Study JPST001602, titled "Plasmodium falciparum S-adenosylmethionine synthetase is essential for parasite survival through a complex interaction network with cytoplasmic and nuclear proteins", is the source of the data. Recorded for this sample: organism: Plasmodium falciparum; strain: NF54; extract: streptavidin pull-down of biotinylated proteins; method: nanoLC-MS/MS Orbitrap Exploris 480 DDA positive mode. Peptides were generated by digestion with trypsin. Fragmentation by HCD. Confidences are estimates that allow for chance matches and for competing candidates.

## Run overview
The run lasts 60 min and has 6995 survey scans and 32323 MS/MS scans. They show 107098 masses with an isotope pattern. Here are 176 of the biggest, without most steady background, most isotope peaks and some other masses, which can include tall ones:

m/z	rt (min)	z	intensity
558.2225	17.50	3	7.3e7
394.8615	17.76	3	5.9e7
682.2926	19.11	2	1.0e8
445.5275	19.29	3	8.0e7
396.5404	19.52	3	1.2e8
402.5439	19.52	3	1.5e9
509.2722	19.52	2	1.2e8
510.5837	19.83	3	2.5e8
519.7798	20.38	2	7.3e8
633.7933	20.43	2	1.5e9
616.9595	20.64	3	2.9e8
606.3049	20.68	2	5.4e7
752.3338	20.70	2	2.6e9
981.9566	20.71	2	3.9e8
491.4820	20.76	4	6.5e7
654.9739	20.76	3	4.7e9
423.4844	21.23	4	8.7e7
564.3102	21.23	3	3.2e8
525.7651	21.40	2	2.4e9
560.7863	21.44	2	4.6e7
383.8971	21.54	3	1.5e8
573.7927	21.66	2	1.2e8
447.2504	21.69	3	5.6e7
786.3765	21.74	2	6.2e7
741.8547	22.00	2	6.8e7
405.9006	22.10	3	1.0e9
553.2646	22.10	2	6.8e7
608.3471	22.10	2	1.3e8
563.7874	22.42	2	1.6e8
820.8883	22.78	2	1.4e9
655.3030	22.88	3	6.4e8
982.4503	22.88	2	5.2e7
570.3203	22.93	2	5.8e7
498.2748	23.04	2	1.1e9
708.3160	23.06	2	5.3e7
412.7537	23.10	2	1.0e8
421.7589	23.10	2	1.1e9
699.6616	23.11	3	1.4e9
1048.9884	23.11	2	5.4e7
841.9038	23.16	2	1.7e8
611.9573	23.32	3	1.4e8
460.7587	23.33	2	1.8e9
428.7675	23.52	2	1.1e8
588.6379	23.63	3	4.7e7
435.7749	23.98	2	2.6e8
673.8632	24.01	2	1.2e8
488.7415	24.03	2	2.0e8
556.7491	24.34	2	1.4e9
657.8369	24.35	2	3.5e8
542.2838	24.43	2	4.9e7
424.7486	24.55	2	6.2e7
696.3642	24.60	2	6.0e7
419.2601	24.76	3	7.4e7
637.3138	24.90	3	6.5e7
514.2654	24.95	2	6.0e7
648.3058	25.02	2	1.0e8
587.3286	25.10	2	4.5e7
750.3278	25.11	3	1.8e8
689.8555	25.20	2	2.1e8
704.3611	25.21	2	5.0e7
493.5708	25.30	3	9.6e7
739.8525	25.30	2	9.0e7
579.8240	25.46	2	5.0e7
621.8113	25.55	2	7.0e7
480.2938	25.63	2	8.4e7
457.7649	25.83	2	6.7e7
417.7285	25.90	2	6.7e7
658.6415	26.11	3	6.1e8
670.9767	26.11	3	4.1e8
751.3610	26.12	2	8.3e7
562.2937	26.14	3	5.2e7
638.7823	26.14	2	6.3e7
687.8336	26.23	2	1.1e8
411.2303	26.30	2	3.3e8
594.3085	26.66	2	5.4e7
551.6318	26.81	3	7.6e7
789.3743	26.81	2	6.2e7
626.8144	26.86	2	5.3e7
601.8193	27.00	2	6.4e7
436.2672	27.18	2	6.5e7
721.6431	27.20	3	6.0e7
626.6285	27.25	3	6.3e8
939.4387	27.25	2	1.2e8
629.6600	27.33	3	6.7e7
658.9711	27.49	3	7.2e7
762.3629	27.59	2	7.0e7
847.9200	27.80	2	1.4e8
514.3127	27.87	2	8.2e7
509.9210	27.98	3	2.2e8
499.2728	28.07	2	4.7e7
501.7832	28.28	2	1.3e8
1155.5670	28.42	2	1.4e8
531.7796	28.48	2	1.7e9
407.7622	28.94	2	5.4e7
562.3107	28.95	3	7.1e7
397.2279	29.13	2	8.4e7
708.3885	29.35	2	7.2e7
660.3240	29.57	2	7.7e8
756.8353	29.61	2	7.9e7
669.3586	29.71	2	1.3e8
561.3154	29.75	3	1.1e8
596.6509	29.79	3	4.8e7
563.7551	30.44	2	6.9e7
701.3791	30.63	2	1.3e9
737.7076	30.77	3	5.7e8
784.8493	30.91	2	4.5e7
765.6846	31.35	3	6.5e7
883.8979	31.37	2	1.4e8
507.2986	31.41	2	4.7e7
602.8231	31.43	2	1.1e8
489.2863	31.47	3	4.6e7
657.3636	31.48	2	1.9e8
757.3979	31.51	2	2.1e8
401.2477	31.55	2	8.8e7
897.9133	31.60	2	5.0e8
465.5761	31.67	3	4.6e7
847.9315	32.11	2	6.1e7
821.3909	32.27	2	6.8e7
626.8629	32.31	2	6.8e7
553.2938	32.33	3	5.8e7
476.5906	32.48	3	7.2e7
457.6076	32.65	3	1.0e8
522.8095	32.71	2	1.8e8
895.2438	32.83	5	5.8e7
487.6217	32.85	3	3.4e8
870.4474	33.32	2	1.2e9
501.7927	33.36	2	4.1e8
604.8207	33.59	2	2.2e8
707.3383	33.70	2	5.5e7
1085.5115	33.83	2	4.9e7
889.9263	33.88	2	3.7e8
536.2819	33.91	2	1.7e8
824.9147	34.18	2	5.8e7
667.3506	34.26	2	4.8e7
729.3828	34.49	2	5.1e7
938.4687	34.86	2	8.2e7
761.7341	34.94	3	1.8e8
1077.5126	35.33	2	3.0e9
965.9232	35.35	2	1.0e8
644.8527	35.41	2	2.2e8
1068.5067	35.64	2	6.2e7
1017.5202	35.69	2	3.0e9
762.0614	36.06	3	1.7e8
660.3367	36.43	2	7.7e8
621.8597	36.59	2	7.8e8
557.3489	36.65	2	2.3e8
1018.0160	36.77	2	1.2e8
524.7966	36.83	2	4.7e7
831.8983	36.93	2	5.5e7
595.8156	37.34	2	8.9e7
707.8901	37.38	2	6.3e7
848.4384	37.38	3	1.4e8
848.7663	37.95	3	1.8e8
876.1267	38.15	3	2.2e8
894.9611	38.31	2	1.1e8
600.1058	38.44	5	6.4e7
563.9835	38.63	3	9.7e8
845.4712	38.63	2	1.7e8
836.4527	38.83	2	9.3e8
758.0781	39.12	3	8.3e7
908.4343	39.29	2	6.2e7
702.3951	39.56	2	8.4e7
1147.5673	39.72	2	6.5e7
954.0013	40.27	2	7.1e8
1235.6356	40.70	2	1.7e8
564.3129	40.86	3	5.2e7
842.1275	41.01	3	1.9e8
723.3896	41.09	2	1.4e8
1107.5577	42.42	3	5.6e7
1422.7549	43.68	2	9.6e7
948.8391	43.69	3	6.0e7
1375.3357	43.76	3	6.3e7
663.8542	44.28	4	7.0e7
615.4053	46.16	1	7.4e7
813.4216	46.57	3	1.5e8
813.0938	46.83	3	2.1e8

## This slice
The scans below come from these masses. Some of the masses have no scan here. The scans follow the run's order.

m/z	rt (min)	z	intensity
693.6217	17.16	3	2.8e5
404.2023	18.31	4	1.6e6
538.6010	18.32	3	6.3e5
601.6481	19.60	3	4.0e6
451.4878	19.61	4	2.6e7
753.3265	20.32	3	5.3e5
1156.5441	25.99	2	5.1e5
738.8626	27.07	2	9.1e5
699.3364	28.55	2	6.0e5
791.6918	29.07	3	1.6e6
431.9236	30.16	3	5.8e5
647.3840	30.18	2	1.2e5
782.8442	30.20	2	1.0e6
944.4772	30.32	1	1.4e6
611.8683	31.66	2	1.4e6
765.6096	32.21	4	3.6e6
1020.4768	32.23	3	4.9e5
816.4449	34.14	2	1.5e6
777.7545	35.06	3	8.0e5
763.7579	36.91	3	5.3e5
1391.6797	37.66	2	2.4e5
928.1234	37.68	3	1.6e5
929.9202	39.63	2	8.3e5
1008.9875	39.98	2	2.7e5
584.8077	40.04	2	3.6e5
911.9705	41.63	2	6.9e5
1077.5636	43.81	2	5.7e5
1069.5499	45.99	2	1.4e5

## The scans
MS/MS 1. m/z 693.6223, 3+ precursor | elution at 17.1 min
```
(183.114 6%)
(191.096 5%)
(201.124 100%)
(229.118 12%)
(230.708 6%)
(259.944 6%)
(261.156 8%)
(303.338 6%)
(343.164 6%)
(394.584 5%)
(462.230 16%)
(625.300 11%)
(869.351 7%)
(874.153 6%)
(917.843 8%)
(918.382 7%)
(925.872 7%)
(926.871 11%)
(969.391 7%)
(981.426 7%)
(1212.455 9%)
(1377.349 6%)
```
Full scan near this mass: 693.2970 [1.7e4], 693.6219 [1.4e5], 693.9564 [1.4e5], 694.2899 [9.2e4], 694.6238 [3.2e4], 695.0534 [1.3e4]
Interpretation: DLNC(cam)NHLNEDNDYSNNK
Confidence in the match: 99%
Other possibilities: none
Peak assignments: 201.12: a2, 462.23: y4, 229.12: b2, 625.30: y5, 1212.46: y10, 261.16: y2, 969.39: y8, 925.87: y15++, 981.43: b8, 343.16: b3

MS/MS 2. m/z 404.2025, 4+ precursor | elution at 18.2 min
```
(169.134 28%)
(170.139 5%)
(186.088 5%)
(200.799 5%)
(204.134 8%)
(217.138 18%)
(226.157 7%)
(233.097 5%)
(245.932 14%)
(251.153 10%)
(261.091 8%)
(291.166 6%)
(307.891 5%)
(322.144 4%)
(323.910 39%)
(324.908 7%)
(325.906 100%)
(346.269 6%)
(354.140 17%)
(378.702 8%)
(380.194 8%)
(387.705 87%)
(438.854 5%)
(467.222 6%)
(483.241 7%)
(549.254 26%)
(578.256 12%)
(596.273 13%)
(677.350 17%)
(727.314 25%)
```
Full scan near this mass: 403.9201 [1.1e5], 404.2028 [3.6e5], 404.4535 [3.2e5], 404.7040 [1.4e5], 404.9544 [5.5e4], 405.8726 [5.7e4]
Interpretation: LMELHTDPKEESGK
Confidence in the match: 90%
Other possibilities: none
Peak assignments: 387.71: y7++, 549.25: y5, 217.14: a2, 354.14: internal HTD, 677.35: y6, 380.19: internal ELH, 204.13: y2, 378.70: y7-H2O++, 291.17: y3

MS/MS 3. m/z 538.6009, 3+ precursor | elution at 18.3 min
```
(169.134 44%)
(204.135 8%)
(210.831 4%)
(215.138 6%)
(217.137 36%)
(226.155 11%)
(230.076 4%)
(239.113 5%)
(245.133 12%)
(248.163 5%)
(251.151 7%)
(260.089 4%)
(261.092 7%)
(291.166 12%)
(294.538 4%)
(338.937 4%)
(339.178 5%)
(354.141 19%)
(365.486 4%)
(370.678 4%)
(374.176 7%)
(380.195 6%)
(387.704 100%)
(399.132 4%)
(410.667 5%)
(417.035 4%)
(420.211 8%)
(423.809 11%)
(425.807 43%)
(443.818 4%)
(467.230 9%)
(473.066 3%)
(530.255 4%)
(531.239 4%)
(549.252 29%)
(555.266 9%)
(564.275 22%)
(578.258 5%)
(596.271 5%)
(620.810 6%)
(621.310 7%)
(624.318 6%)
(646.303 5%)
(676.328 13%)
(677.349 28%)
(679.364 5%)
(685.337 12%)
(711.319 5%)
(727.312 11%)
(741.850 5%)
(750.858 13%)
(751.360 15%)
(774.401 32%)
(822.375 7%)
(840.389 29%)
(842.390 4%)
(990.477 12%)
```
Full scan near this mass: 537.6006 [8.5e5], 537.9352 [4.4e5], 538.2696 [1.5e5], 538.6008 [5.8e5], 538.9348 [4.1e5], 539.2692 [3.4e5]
The same neutral mass as scan 2, in a different charge state and at about the same time. The peaks in common include scan 2's y2, y3, y5, y6 and y7++.
Interpretation: LMELHTDPKEESGK
Confidence in the match: 99%
Other possibilities: none
Peak assignments: 387.70: y7++, 217.14: a2, 774.40: y7, 840.39: b7, 549.25: y5, 677.35: y6, 564.28: y10++, 354.14: internal HTD, 751.36: y13++ M+1, 750.86: y13++, 676.33: y12-H2O++, 685.34: y12++, 990.48: y9, 245.13: b2, 291.17: y3, 226.16: internal PK, 555.27: y10-H2O++, 420.21: y4, 204.14: y2, 261.09: internal ME, 822.38: b7-H2O, 374.18: b3, 251.15: internal LH, 621.31: y11++ M+1, 624.32: b5, 620.81: y11++, 380.20: internal ELH, 741.85: y13-H2O++, 239.11: internal HT, 339.18: y6++, 531.24: y5-H2O

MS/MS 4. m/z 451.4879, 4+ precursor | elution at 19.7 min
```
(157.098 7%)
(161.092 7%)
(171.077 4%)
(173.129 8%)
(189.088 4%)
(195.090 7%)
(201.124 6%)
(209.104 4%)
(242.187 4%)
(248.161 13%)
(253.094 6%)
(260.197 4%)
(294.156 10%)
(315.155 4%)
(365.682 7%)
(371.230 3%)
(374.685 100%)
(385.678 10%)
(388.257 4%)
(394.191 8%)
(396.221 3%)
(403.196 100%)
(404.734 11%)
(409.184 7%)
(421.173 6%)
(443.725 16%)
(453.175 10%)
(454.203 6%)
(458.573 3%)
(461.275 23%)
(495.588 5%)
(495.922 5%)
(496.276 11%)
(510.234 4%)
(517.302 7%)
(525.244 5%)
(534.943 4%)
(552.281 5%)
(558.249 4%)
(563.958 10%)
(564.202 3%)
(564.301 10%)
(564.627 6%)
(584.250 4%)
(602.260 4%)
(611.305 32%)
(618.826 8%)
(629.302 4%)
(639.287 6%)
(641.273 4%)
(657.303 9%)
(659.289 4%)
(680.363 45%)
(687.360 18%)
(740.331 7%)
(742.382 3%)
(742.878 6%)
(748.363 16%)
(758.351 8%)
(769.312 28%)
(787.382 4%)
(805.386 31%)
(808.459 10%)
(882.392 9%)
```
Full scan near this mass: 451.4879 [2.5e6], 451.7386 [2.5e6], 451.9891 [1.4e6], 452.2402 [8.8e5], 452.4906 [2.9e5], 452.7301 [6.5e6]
Interpretation: ISTQHAEDIKYEQLK
Confidence in the match: 99%
Other possibilities: none
Peak assignments: 680.36: y5, 461.28: y7++, 687.36: y11++, 404.73: y6++, 808.46: y6, 563.96: y14+++, 453.18: internal HAED, 882.39: b8, 173.13: a2, 618.83: y10++, 517.30: y4, 742.88: y12-NH3++, 421.17: internal YEQ, 454.20: internal STQH, 201.12: b2, 242.19: y2-H2O, 260.20: y2, 388.26: y3, 534.94: y13+++, 742.38: y12-H2O++, 371.23: y3-NH3, 458.57: y11+++, 396.22: y6-NH3++

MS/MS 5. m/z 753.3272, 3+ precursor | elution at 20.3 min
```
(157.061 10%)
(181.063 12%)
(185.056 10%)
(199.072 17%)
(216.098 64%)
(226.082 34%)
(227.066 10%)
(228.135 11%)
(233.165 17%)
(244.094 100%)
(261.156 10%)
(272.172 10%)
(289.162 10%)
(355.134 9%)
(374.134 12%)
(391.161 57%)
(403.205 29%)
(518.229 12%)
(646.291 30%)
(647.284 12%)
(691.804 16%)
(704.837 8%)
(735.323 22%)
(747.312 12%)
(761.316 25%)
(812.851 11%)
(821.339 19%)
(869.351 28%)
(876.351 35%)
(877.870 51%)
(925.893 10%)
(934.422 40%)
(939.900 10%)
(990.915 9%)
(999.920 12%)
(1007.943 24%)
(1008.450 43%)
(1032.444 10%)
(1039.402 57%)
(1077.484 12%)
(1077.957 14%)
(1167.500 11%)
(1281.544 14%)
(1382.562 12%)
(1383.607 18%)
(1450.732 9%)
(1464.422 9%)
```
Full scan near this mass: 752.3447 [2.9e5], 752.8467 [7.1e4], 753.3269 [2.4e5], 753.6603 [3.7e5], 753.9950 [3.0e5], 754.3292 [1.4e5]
Interpretation: NEFINEETNKYDDQDNNR
Confidence in the match: 99%
Other possibilities: none
Peak assignments: 244.09: b2, 216.10: a2, 391.16: b3, 1039.40: y8, 877.87: y14++, 1008.45: y16++ M+1, 934.42: y15++, 876.35: y7, 226.08: b2-H2O, 646.29: y5, 403.21: y3, 869.35: y14-NH3++, 761.32: y6, 1007.94: y16++, 691.80: b11++, 1281.54: y10, 374.13: b3-NH3, 747.31: parent-H2O+++, 518.23: y4, 1167.50: y9, 228.14: internal IN, 925.89: y15-NH3++, 227.07: b2-NH3, 289.16: y2

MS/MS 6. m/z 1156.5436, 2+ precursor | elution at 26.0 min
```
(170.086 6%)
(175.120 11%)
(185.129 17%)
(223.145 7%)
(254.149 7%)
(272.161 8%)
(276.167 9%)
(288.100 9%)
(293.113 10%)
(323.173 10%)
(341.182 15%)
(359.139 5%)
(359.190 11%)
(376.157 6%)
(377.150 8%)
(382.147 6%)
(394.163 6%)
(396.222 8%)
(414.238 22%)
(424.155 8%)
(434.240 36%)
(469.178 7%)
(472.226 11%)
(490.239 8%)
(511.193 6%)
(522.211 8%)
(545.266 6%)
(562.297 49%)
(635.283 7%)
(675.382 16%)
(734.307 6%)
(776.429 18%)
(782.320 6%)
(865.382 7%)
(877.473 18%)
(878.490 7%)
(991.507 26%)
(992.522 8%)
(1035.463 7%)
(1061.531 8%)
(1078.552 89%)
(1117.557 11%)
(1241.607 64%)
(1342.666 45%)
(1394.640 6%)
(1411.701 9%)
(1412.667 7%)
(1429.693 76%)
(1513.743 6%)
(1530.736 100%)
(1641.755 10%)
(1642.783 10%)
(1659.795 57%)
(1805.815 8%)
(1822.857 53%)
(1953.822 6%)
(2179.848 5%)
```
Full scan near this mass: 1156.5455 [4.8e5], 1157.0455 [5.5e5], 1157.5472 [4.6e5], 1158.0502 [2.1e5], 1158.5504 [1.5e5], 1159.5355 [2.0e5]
Interpretation: ALSSMYETSTYSNTTIQGTTR
Confidence in the match: 99%
Other possibilities: none
Peak assignments: 1530.74: y14, 1078.55: y10, 1429.69: y13, 1241.61: y11, 1659.80: y15, 1822.86: y16, 562.30: y5, 1342.67: y12, 434.24: y4, 991.51: y9, 776.43: y7, 877.47: y8, 185.13: b2, 675.38: y6, 341.18: b4-H2O, 175.12: y1, 472.23: b5-H2O, 359.19: b4, 293.11: internal YE, 1642.78: y15-NH3, 1641.76: y15-H2O, 1411.70: y13-H2O, 276.17: y2, 490.24: b5, 1805.82: y16-NH3, 1061.53: y10-NH3, 272.16: b3, 424.16: internal MYE, 254.15: b3-H2O, 635.28: b6-H2O, 865.38: b8-H2O, 1412.67: y13-NH3, 469.18: internal SSMY, 382.15: internal SMY, 394.16: internal YET, 545.27: y5-NH3, 1513.74: y14-NH3

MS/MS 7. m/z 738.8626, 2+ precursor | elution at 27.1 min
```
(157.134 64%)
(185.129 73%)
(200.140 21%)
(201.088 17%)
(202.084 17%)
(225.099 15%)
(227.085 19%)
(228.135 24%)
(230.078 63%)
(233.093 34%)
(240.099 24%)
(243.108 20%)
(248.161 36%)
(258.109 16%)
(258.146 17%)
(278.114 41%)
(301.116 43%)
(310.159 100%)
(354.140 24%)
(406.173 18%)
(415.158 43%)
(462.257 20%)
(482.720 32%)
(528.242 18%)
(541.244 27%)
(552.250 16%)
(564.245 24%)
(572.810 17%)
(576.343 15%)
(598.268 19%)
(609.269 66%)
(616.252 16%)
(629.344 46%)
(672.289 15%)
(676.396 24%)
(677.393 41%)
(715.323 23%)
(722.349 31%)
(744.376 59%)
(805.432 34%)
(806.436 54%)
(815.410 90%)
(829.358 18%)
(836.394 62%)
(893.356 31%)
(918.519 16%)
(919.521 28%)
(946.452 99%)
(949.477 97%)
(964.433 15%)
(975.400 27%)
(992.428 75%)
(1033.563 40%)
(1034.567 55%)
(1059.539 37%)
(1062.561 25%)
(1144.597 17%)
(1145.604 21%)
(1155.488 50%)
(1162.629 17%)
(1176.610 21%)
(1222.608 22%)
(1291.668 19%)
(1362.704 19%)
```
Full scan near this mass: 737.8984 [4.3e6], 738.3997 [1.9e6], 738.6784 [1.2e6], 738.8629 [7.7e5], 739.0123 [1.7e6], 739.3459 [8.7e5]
Interpretation: NDANILNIGC(cam)GTSK
Confidence in the match: 99%
Other possibilities: none
Peak assignments: 949.48: y9, 609.27: y6, 230.08: b2, 836.39: y8, 415.16: b4, 301.12: b3, 722.35: y7, 1062.56: y10, 1176.61: y11, 528.24: b5, 202.08: a2, 552.25: y5

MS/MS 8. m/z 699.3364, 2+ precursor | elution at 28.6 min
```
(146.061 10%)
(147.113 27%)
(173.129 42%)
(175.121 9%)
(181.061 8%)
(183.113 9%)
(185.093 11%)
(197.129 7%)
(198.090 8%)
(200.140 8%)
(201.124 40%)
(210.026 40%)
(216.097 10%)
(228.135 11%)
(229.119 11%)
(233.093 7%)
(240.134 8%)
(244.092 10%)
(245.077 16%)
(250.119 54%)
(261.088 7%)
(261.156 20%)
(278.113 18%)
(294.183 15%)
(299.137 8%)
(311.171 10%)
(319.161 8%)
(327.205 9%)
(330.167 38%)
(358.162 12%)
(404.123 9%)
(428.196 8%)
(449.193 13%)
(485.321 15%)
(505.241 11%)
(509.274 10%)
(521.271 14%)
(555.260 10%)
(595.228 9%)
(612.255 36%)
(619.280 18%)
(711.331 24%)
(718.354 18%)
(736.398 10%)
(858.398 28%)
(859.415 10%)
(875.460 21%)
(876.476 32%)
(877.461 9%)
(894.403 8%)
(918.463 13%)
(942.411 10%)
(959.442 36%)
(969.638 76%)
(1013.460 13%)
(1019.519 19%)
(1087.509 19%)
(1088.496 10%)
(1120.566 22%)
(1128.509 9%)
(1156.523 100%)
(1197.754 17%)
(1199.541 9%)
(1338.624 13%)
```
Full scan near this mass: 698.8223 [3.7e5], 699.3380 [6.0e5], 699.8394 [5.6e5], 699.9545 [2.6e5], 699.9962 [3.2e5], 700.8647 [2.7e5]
Interpretation: NYTTSIVNWGDK
Confidence in the match: 90%
Other possibilities: none
Peak assignments: 250.12: a2, 147.11: y1, 1120.57: y10, 1019.52: y9, 718.35: y6, 619.28: y5, 278.11: b2, 918.46: y8, 505.24: y4, 319.16: y3, 261.09: b2-NH3

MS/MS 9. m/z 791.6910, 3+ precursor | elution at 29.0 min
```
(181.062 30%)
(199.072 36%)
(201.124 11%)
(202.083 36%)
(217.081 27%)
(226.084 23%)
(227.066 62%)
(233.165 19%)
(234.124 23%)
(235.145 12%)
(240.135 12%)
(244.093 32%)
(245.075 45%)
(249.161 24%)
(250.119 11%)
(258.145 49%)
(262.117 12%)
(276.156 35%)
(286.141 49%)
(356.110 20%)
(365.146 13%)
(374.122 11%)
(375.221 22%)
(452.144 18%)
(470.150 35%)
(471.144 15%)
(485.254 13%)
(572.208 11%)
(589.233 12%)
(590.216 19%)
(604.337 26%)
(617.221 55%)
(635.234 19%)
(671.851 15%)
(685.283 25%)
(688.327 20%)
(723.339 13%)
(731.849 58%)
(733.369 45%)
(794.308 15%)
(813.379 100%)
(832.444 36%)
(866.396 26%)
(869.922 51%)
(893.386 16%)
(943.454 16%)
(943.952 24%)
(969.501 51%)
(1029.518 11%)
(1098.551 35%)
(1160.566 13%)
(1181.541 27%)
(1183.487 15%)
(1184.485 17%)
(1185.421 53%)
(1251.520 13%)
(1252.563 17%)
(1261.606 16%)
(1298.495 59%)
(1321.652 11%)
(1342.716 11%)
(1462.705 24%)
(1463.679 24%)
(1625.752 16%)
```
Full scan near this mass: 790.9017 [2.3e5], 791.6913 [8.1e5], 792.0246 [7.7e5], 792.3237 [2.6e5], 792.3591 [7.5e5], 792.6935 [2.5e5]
Interpretation: EDENFIYSNYEHVETQVEK
Confidence in the match: 99%
Other possibilities: none
Peak assignments: 813.38: y13++, 227.07: b2-H2O, 731.85: y12++, 617.22: b5-H2O, 869.92: y14++, 969.50: y8, 258.15: y2-H2O, 245.08: b2, 733.37: y6, 832.44: y7, 202.08: internal SN, 470.15: b4-H2O, 1098.55: y9, 276.16: y2, 244.09: internal EN, 217.08: a2, 604.34: y5, 1462.71: y12, 943.95: y15++ M+1, 226.08: internal EN-H2O, 234.12: internal NF-CO, 375.22: y3, 356.11: b3-H2O, 688.33: y11++, 635.23: b5, 1261.61: y10, 1625.75: y13, 943.45: y15++, 471.14: b4-NH3, 485.25: y8++, 365.15: internal YSN, 723.34: y12-NH3++, 262.12: internal NF, 374.12: b3

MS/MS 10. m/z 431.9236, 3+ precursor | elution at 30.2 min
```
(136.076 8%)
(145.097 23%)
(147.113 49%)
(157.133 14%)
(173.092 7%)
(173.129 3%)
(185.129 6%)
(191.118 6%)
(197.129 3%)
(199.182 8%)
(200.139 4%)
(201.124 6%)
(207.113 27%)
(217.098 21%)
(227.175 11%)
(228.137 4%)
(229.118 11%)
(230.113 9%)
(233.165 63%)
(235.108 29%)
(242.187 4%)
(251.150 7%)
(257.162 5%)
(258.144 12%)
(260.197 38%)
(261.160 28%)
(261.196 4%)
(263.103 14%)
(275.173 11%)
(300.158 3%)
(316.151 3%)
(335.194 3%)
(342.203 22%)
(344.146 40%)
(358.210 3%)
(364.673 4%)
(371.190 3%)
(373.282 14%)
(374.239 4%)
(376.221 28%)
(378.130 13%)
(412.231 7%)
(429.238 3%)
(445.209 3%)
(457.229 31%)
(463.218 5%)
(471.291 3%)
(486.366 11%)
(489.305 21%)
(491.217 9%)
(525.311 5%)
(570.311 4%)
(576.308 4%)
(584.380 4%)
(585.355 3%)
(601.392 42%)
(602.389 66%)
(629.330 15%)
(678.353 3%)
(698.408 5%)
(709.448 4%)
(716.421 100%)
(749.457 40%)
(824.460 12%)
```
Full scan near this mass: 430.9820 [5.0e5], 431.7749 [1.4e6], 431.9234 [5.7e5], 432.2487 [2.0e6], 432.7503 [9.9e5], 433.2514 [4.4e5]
Interpretation: TAIAIDAIIHQK
Confidence in the match: 90%
Other possibilities: none
Peak assignments: 147.11: y1, 145.10: a2, 824.46: y7, 258.14: y2-NH3, 275.17: y2, 412.23: y3, 173.09: b2, 257.16: y2-H2O, 525.31: y4, 709.45: y6
Probable second peptide in the scan: FDDLLIK, charge 2, m/z 432.25; its peaks: 260.20: y2, 263.10: b2, 373.28: y3, 378.13: b3, 486.37: y4, 491.22: b4, 601.39: y5, 716.42: y6

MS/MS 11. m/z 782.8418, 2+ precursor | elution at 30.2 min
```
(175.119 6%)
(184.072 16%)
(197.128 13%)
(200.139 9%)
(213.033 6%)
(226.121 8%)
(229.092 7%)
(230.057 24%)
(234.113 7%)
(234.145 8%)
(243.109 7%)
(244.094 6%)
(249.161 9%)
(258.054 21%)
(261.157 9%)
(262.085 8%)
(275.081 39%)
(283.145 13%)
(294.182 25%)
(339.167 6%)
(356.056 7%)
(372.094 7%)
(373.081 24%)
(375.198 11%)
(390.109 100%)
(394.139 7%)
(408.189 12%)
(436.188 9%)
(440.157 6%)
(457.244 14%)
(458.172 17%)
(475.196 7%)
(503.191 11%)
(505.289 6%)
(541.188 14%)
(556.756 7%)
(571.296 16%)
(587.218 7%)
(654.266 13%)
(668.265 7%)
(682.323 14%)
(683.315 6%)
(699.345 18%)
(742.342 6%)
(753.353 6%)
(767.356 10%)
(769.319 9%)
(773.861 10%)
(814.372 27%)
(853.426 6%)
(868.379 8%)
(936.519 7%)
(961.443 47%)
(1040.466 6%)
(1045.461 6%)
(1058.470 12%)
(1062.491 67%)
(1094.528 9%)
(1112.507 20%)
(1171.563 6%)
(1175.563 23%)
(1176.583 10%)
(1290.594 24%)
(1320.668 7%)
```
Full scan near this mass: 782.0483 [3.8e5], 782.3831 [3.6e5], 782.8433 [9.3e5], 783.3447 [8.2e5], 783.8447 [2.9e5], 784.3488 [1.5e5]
Interpretation: C(cam)NDLTFDQNYFK
Confidence in the match: 99%
Other possibilities: none
Peak assignments: 390.11: b3, 1062.49: y8, 961.44: y7, 275.08: b2, 814.37: y6, 294.18: y2, 373.08: b3-NH3, 1290.59: y10, 1175.56: y9, 258.05: b2-NH3, 699.35: y5, 682.32: y5-NH3, 457.24: y3, 503.19: b4, 587.22: b5-NH3, 372.09: b3-H2O, 475.20: a4, 243.11: internal QN, 1045.46: y8-NH3, 244.09: internal DQ

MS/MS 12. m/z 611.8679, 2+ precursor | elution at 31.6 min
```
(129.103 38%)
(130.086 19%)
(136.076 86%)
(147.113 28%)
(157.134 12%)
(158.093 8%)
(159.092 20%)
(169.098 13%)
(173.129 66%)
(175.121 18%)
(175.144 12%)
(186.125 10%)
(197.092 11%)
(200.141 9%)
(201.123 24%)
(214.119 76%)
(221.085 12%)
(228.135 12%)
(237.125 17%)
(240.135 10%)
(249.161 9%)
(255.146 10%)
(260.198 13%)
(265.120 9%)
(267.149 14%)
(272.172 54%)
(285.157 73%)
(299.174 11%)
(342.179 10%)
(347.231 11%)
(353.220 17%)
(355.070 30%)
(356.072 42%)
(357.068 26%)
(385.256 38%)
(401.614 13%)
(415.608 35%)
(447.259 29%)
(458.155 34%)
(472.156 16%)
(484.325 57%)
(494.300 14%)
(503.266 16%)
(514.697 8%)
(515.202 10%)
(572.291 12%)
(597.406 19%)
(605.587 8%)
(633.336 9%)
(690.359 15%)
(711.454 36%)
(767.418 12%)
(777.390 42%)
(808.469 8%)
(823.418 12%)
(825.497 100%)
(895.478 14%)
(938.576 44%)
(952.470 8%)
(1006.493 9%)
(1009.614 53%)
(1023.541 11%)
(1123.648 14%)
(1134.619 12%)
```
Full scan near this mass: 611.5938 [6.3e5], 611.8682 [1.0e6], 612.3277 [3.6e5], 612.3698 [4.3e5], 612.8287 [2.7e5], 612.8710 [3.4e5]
Interpretation: VNALNNIVLPR
Confidence in the match: 99%
Other possibilities: none
Peak assignments: 825.50: y7, 214.12: b2, 285.16: b3, 484.33: y4, 272.17: y2, 1009.61: y9, 938.58: y8, 385.26: y3, 711.45: y6, 597.41: y5, 175.12: y1, 267.15: b3-H2O, 1123.65: y10, 228.14: internal LN, 197.09: b2-NH3, 299.17: internal NAL, 342.18: internal LNN, 255.15: y2-NH3, 186.13: a2, 200.14: internal LN-CO, 158.09: y1-NH3, 808.47: y7-NH3

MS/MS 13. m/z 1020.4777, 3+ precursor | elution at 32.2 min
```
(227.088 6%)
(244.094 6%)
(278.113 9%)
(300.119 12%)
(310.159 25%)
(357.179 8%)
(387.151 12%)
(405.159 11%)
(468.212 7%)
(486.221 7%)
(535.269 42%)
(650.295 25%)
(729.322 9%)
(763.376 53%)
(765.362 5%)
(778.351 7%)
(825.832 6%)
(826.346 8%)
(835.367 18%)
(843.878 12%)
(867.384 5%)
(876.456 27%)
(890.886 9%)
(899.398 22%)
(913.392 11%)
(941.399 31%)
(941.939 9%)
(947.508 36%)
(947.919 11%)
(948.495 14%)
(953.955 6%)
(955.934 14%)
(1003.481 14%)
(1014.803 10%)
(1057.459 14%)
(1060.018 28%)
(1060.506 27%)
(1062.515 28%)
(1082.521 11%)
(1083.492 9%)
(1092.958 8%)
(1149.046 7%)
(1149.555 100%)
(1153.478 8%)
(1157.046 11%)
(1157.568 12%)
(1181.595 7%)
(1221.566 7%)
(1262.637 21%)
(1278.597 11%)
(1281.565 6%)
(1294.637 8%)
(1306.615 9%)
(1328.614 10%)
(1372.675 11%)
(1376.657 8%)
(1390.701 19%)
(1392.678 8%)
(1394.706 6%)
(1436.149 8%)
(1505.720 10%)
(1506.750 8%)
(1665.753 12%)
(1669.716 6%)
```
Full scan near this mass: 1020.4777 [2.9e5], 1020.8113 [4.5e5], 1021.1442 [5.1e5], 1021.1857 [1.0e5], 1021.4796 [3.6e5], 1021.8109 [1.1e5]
Interpretation: TSESVNEGHPDKIC(cam)DQISDAILDSC(cam)LR
Confidence in the match: 99%
Other possibilities: none
Peak assignments: 1149.56: y10, 763.38: y6, 535.27: y4, 947.51: y8, 941.40: b9, 1062.52: y9, 1060.02: y18++, 876.46: y7, 650.30: y5, 899.40: b16++, 1262.64: y11, 1390.70: y12, 835.37: b15++, 955.93: b17++, 1665.75: y14, 387.15: b4-H2O, 300.12: b3-H2O, 1278.60: y22++, 405.16: b4, 1372.68: y12-H2O, 1157.05: y20++, 1014.80: parent-NH3+++, 1505.72: y13, 1306.62: b24++, 890.89: b16-NH3++, 729.32: internal PDKIC(cam)D, 1083.49: b20-H2O++, 357.18: internal DQI, 1376.66: b13-H2O, 1436.15: y25++, 1153.48: b11, 826.35: b15-H2O++, 1221.57: y21++, 486.22: b5-H2O, 1281.57: b12, 244.09: internal NE, 953.96: y16++, 1669.72: b15

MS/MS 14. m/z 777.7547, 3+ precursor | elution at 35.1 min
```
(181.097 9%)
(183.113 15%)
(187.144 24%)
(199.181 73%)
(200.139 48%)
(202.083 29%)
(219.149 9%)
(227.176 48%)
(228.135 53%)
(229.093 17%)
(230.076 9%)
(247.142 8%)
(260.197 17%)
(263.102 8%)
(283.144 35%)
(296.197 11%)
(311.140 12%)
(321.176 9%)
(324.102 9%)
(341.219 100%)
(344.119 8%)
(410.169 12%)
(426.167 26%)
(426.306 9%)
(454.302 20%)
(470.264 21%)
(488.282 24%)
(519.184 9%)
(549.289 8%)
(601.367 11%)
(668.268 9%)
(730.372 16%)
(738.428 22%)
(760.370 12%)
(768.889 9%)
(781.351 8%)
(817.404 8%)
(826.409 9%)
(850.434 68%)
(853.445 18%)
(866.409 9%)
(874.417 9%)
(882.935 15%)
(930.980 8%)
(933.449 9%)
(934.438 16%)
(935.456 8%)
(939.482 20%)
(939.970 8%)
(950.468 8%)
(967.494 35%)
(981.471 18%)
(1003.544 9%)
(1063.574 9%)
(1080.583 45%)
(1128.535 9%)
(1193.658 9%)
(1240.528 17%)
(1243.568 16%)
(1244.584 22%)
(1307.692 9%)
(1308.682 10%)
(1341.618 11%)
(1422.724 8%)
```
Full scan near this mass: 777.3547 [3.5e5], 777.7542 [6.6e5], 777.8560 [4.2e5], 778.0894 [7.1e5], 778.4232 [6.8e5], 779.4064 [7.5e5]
Interpretation: ILNLLNNNDNIINDHINNLK
Confidence in the match: 99%
Other possibilities: none
Peak assignments: 341.22: b3, 199.18: a2, 228.14: internal LN, 227.18: b2, 200.14: internal LN-CO, 1080.58: y9, 967.49: y8, 202.08: internal ND-CO, 488.28: y4, 738.43: y6, 939.48: y16++, 454.30: b4, 853.45: y7, 229.09: internal NN, 260.20: y2, 882.94: y15++, 760.37: y13-NH3++, 601.37: y5, 1307.69: y11, 768.89: y13++, 1193.66: y10, 426.31: a4, 874.42: y15-NH3++, 230.08: internal ND, 1063.57: y9-NH3, 930.98: y16-NH3++, 1422.72: y12, 344.12: internal NND, 817.40: y14-NH3++, 950.47: y8-NH3

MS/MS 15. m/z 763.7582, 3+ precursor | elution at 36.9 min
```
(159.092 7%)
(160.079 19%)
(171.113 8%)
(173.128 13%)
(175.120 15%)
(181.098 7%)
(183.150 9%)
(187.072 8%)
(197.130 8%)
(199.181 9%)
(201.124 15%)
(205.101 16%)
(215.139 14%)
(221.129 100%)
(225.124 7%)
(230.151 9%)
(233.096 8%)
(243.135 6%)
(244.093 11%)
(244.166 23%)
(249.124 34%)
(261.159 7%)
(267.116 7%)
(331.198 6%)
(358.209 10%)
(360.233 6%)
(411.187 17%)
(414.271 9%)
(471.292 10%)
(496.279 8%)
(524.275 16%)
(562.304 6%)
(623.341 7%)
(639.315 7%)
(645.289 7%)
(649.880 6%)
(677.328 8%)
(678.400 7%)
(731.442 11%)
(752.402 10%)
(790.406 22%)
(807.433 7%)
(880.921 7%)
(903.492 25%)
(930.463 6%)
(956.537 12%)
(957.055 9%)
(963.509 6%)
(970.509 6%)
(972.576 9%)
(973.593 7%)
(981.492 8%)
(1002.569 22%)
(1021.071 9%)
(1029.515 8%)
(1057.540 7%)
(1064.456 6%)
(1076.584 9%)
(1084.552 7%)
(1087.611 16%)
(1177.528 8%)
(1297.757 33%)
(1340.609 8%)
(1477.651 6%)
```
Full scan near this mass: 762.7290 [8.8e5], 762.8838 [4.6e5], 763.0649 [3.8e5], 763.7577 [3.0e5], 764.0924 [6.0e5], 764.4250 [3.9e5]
Interpretation: TFEGNLTTKPIN(deam)GAIFILNPK
Confidence in the match: 90%
Other possibilities: none
Peak assignments: 221.13: a2, 249.12: b2, 1297.76: y12, 244.17: y2, 1087.61: y10, 956.54: y18++, 731.44: y6, 244.09: internal N(deam)GA, 471.29: y4, 358.21: y3, 972.58: y9, 1021.07: y19++, 645.29: b6-NH3, 331.20: internal TTK

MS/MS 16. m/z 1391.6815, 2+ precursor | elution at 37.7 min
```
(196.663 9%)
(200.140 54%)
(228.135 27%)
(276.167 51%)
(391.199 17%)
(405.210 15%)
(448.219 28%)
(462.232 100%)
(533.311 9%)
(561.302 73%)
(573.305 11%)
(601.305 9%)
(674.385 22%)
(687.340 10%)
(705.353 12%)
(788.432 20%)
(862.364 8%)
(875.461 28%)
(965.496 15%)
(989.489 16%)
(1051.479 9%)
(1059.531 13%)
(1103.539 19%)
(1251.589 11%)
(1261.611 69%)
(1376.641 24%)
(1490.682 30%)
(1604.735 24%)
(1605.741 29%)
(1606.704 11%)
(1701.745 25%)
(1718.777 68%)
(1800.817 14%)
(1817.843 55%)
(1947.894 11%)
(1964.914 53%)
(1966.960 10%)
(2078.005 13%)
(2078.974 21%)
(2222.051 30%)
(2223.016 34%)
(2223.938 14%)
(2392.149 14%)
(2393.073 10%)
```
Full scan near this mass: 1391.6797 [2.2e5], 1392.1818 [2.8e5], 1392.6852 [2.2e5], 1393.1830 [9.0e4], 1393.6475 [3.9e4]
Interpretation: NIYGLGSLFVNNNDGTNNSNIVGETR
Confidence in the match: 99%
Other possibilities: none
Peak assignments: 462.23: y4, 561.30: b5, 1261.61: y12, 1718.78: y16, 1817.84: y17, 200.14: a2, 1964.91: y18, 276.17: y2, 2222.05: b21, 1490.68: y14, 1605.74: y15 M+1, 875.46: y8, 448.22: b4, 228.14: b2, 1701.75: y16-NH3, 1376.64: y13, 1604.74: y15, 674.39: y6, 788.43: y7, 1103.54: y10, 391.20: b3, 989.49: y9, 405.21: y3, 2392.15: y23, 1800.82: y17-NH3, 2078.01: y19, 705.35: b7, 1947.89: y18-NH3, 687.34: b7-H2O, 533.31: a5, 601.31: b6-NH3

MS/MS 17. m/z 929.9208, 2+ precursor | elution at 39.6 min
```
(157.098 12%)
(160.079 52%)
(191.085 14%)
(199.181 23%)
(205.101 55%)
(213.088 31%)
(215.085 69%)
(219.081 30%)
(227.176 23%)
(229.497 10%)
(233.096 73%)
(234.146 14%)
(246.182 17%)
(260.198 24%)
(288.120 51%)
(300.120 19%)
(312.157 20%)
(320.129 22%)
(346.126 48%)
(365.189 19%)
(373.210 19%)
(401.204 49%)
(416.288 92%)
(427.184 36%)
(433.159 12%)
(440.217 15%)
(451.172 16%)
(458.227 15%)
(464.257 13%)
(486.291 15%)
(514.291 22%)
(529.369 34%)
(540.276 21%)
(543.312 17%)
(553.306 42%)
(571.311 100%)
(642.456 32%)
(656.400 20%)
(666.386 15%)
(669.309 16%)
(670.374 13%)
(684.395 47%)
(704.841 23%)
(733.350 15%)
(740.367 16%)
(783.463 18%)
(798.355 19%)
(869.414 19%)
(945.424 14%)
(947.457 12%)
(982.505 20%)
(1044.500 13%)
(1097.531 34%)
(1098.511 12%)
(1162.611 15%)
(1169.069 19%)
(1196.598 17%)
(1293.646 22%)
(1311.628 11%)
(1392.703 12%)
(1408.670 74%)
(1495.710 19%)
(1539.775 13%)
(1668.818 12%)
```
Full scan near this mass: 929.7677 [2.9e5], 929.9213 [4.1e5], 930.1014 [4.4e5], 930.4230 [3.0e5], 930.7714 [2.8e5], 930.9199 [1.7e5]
Interpretation: MTMSPDVDLEEFVMSK
Confidence in the match: 99%
Other possibilities: none
Peak assignments: 1408.67: y12, 233.10: b2, 215.09: b2-H2O, 205.10: a2, 346.13: b3-H2O, 427.18: internal PDVD, 1097.53: y9, 704.84: y12++, 320.13: internal TMS, 312.16: internal PDV, 982.51: y8, 365.19: y3, 300.12: internal SPD, 1495.71: y13, 869.41: y7, 1196.60: y10, 451.17: b4, 740.37: y6, 234.15: y2, 464.26: y4, 433.16: b4-H2O, 1311.63: y11

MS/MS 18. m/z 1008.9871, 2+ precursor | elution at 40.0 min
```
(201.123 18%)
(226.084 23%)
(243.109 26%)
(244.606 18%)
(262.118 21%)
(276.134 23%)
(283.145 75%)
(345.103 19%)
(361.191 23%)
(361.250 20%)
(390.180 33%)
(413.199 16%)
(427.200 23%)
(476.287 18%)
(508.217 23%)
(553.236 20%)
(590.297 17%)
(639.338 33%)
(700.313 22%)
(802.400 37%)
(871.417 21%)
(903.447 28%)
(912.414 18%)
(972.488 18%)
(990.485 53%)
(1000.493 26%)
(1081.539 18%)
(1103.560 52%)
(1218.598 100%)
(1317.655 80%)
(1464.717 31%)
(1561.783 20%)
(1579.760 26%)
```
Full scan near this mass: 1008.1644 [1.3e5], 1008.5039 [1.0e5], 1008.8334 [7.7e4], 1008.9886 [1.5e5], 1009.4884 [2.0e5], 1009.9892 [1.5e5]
Interpretation: YFQNFVDLSTYYDTLK
Confidence in the match: 99%
Other possibilities: none
Peak assignments: 1218.60: y10, 1317.66: y11, 283.15: a2, 990.49: y8, 1103.56: y9, 802.40: y6, 639.34: y5, 390.18: internal FQN, 1464.72: y12, 903.45: y7, 243.11: internal QN, 276.13: internal FQ, 361.19: internal NFV, 700.31: b5, 262.12: internal NF, 361.25: y3, 553.24: b4, 201.12: internal LS

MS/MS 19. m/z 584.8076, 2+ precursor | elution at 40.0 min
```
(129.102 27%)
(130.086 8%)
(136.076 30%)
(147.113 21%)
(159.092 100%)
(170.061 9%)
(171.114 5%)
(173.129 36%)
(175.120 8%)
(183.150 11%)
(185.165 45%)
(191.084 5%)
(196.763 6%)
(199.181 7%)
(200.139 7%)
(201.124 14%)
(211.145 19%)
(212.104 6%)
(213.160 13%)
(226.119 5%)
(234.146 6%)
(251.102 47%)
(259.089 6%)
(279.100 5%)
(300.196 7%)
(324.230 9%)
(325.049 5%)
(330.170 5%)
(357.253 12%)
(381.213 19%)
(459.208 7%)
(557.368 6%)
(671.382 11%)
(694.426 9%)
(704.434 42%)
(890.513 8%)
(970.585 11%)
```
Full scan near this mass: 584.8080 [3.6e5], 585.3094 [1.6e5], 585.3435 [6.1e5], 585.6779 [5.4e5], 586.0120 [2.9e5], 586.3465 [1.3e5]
Interpretation: DYWPLIFSK
Confidence in the match: 99%
Other possibilities: none
Peak assignments: 159.09: Imm-W, 251.10: a2, 704.43: y6, 136.08: Imm-Y, 129.10: y1-H2O, 147.11: y1, 211.15: internal PL, 381.21: y3, 183.15: internal PL-CO, 324.23: internal PLI, 890.51: y7, 130.09: y1-NH3, 234.15: y2, 279.10: b2

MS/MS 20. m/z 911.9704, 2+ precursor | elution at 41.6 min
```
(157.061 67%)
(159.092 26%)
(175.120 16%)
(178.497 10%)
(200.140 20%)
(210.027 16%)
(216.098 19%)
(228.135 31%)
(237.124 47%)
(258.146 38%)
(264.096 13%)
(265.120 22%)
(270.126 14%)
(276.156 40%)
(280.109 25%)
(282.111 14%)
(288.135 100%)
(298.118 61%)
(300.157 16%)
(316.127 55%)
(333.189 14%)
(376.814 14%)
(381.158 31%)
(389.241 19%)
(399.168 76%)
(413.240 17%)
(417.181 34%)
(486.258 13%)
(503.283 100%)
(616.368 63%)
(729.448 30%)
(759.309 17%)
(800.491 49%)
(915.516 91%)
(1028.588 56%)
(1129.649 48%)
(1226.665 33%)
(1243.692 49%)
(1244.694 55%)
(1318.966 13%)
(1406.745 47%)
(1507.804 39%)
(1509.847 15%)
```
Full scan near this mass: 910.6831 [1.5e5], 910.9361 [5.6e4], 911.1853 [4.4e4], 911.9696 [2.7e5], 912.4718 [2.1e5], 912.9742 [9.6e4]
Interpretation: EWTYNTLDALINIEK
Confidence in the match: 99%
Other possibilities: none
Peak assignments: 503.28: y4, 288.14: a2, 915.52: y8, 399.17: b3-H2O, 616.37: y5, 298.12: b2-H2O, 1028.59: y9, 316.13: b2, 1244.69: y11 M+1, 800.49: y7, 1243.69: y11, 1129.65: y10, 237.12: internal TY-CO, 1406.75: y12, 276.16: y2, 1507.80: y13, 258.15: y2-H2O, 417.18: b3, 1226.67: y11-NH3, 228.14: internal IN, 729.45: y6, 159.09: Imm-W, 265.12: internal TY, 200.14: internal IN-CO, 389.24: y3, 216.10: internal NT, 413.24: internal LDAL, 300.16: internal LDA, 486.26: y4-NH3

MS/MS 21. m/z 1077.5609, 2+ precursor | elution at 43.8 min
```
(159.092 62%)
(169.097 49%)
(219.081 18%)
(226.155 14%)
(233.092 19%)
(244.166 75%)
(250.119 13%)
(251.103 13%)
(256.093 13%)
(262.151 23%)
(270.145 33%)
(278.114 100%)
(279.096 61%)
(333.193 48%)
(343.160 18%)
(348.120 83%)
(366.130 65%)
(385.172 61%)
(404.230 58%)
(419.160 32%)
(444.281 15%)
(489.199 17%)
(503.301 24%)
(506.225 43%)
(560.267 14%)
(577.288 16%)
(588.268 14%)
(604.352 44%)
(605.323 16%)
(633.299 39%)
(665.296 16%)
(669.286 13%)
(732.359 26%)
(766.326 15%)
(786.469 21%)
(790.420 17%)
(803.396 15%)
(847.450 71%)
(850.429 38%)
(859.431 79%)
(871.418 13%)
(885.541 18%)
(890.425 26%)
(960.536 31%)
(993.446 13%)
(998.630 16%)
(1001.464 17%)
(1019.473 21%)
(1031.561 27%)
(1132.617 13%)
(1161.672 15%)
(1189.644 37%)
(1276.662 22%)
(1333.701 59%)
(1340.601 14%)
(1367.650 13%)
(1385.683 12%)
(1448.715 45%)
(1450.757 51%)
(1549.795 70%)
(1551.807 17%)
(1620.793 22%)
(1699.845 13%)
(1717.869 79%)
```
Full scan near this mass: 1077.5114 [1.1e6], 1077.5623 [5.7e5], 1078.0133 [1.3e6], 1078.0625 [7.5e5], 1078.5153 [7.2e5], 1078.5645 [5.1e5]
Interpretation: YNIDVVC(cam)EYIVTQISIPK
Confidence in the match: 99%
Other possibilities: none
Peak assignments: 278.11: b2, 244.17: y2, 1450.76: y12, 506.23: b4, 786.47: y7, 885.54: y8, 489.20: b4-NH3, 998.63: y9, 444.28: y4, 1161.67: y10, 588.27: b5-NH3, 226.16: y2-H2O, 250.12: a2, 993.45: b8
Probable second peptide in the scan: YDSAPATDGSGTALGWTVAWK, charge 2, m/z 1077.51; its peaks: 279.10: b2, 333.19: y2, 366.13: b3, 404.23: y3, 503.30: y4, 790.42: y6, 847.45: y7, 960.54: y8, 1031.56: y9, 1132.62: y10, 1189.64: y11, 1276.66: y12, 1448.72: y14, 1620.79: y16

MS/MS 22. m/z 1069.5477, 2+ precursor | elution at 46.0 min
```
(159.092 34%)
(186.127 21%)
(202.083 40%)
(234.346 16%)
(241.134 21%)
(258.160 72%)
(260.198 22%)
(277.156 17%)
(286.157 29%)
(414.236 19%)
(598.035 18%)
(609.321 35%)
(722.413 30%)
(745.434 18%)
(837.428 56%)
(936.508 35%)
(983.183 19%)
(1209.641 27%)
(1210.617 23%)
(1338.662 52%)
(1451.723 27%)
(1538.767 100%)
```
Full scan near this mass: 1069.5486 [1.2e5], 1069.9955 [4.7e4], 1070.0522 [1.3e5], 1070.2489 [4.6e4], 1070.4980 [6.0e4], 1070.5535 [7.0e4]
Interpretation: WVSNLSLEC(cam)IVDIYGEIK
Confidence in the match: 99%
Other possibilities: none
Peak assignments: 1538.77: y13, 258.16: a2, 837.43: y7, 1338.66: y11, 202.08: internal SN, 936.51: y8, 609.32: y5, 159.09: Imm-W, 722.41: y6, 286.16: b2, 1451.72: y12, 1209.64: y10, 260.20: y2, 414.24: internal VSNL, 277.16: internal IY

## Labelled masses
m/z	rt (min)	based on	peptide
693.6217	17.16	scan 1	DLNC(cam)NHLNEDNDYSNNK
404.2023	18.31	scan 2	LMELHTDPKEESGK
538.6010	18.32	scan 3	LMELHTDPKEESGK
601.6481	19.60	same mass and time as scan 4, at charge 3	ISTQHAEDIKYEQLK
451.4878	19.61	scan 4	ISTQHAEDIKYEQLK
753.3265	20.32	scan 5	NEFINEETNKYDDQDNNR
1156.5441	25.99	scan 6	ALSSMYETSTYSNTTIQGTTR
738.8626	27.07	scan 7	NDANILNIGC(cam)GTSK
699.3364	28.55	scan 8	NYTTSIVNWGDK
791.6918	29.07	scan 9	EDENFIYSNYEHVETQVEK
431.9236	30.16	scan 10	TAIAIDAIIHQK
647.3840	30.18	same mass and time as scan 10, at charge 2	TAIAIDAIIHQK
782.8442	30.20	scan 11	C(cam)NDLTFDQNYFK
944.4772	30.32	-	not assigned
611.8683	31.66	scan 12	VNALNNIVLPR
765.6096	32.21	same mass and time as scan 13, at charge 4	TSESVNEGHPDKIC(cam)DQISDAILDSC(cam)LR
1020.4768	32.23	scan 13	TSESVNEGHPDKIC(cam)DQISDAILDSC(cam)LR
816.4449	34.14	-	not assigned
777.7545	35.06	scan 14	ILNLLNNNDNIINDHINNLK
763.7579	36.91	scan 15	TFEGNLTTKPIN(deam)GAIFILNPK
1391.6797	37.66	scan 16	NIYGLGSLFVNNNDGTNNSNIVGETR
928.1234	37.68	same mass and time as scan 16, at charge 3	NIYGLGSLFVNNNDGTNNSNIVGETR
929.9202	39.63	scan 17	MTMSPDVDLEEFVMSK
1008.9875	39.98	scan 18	YFQNFVDLSTYYDTLK
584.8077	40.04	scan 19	DYWPLIFSK
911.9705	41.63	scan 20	EWTYNTLDALINIEK
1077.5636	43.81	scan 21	YNIDVVC(cam)EYIVTQISIPK
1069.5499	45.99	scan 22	WVSNLSLEC(cam)IVDIYGEIK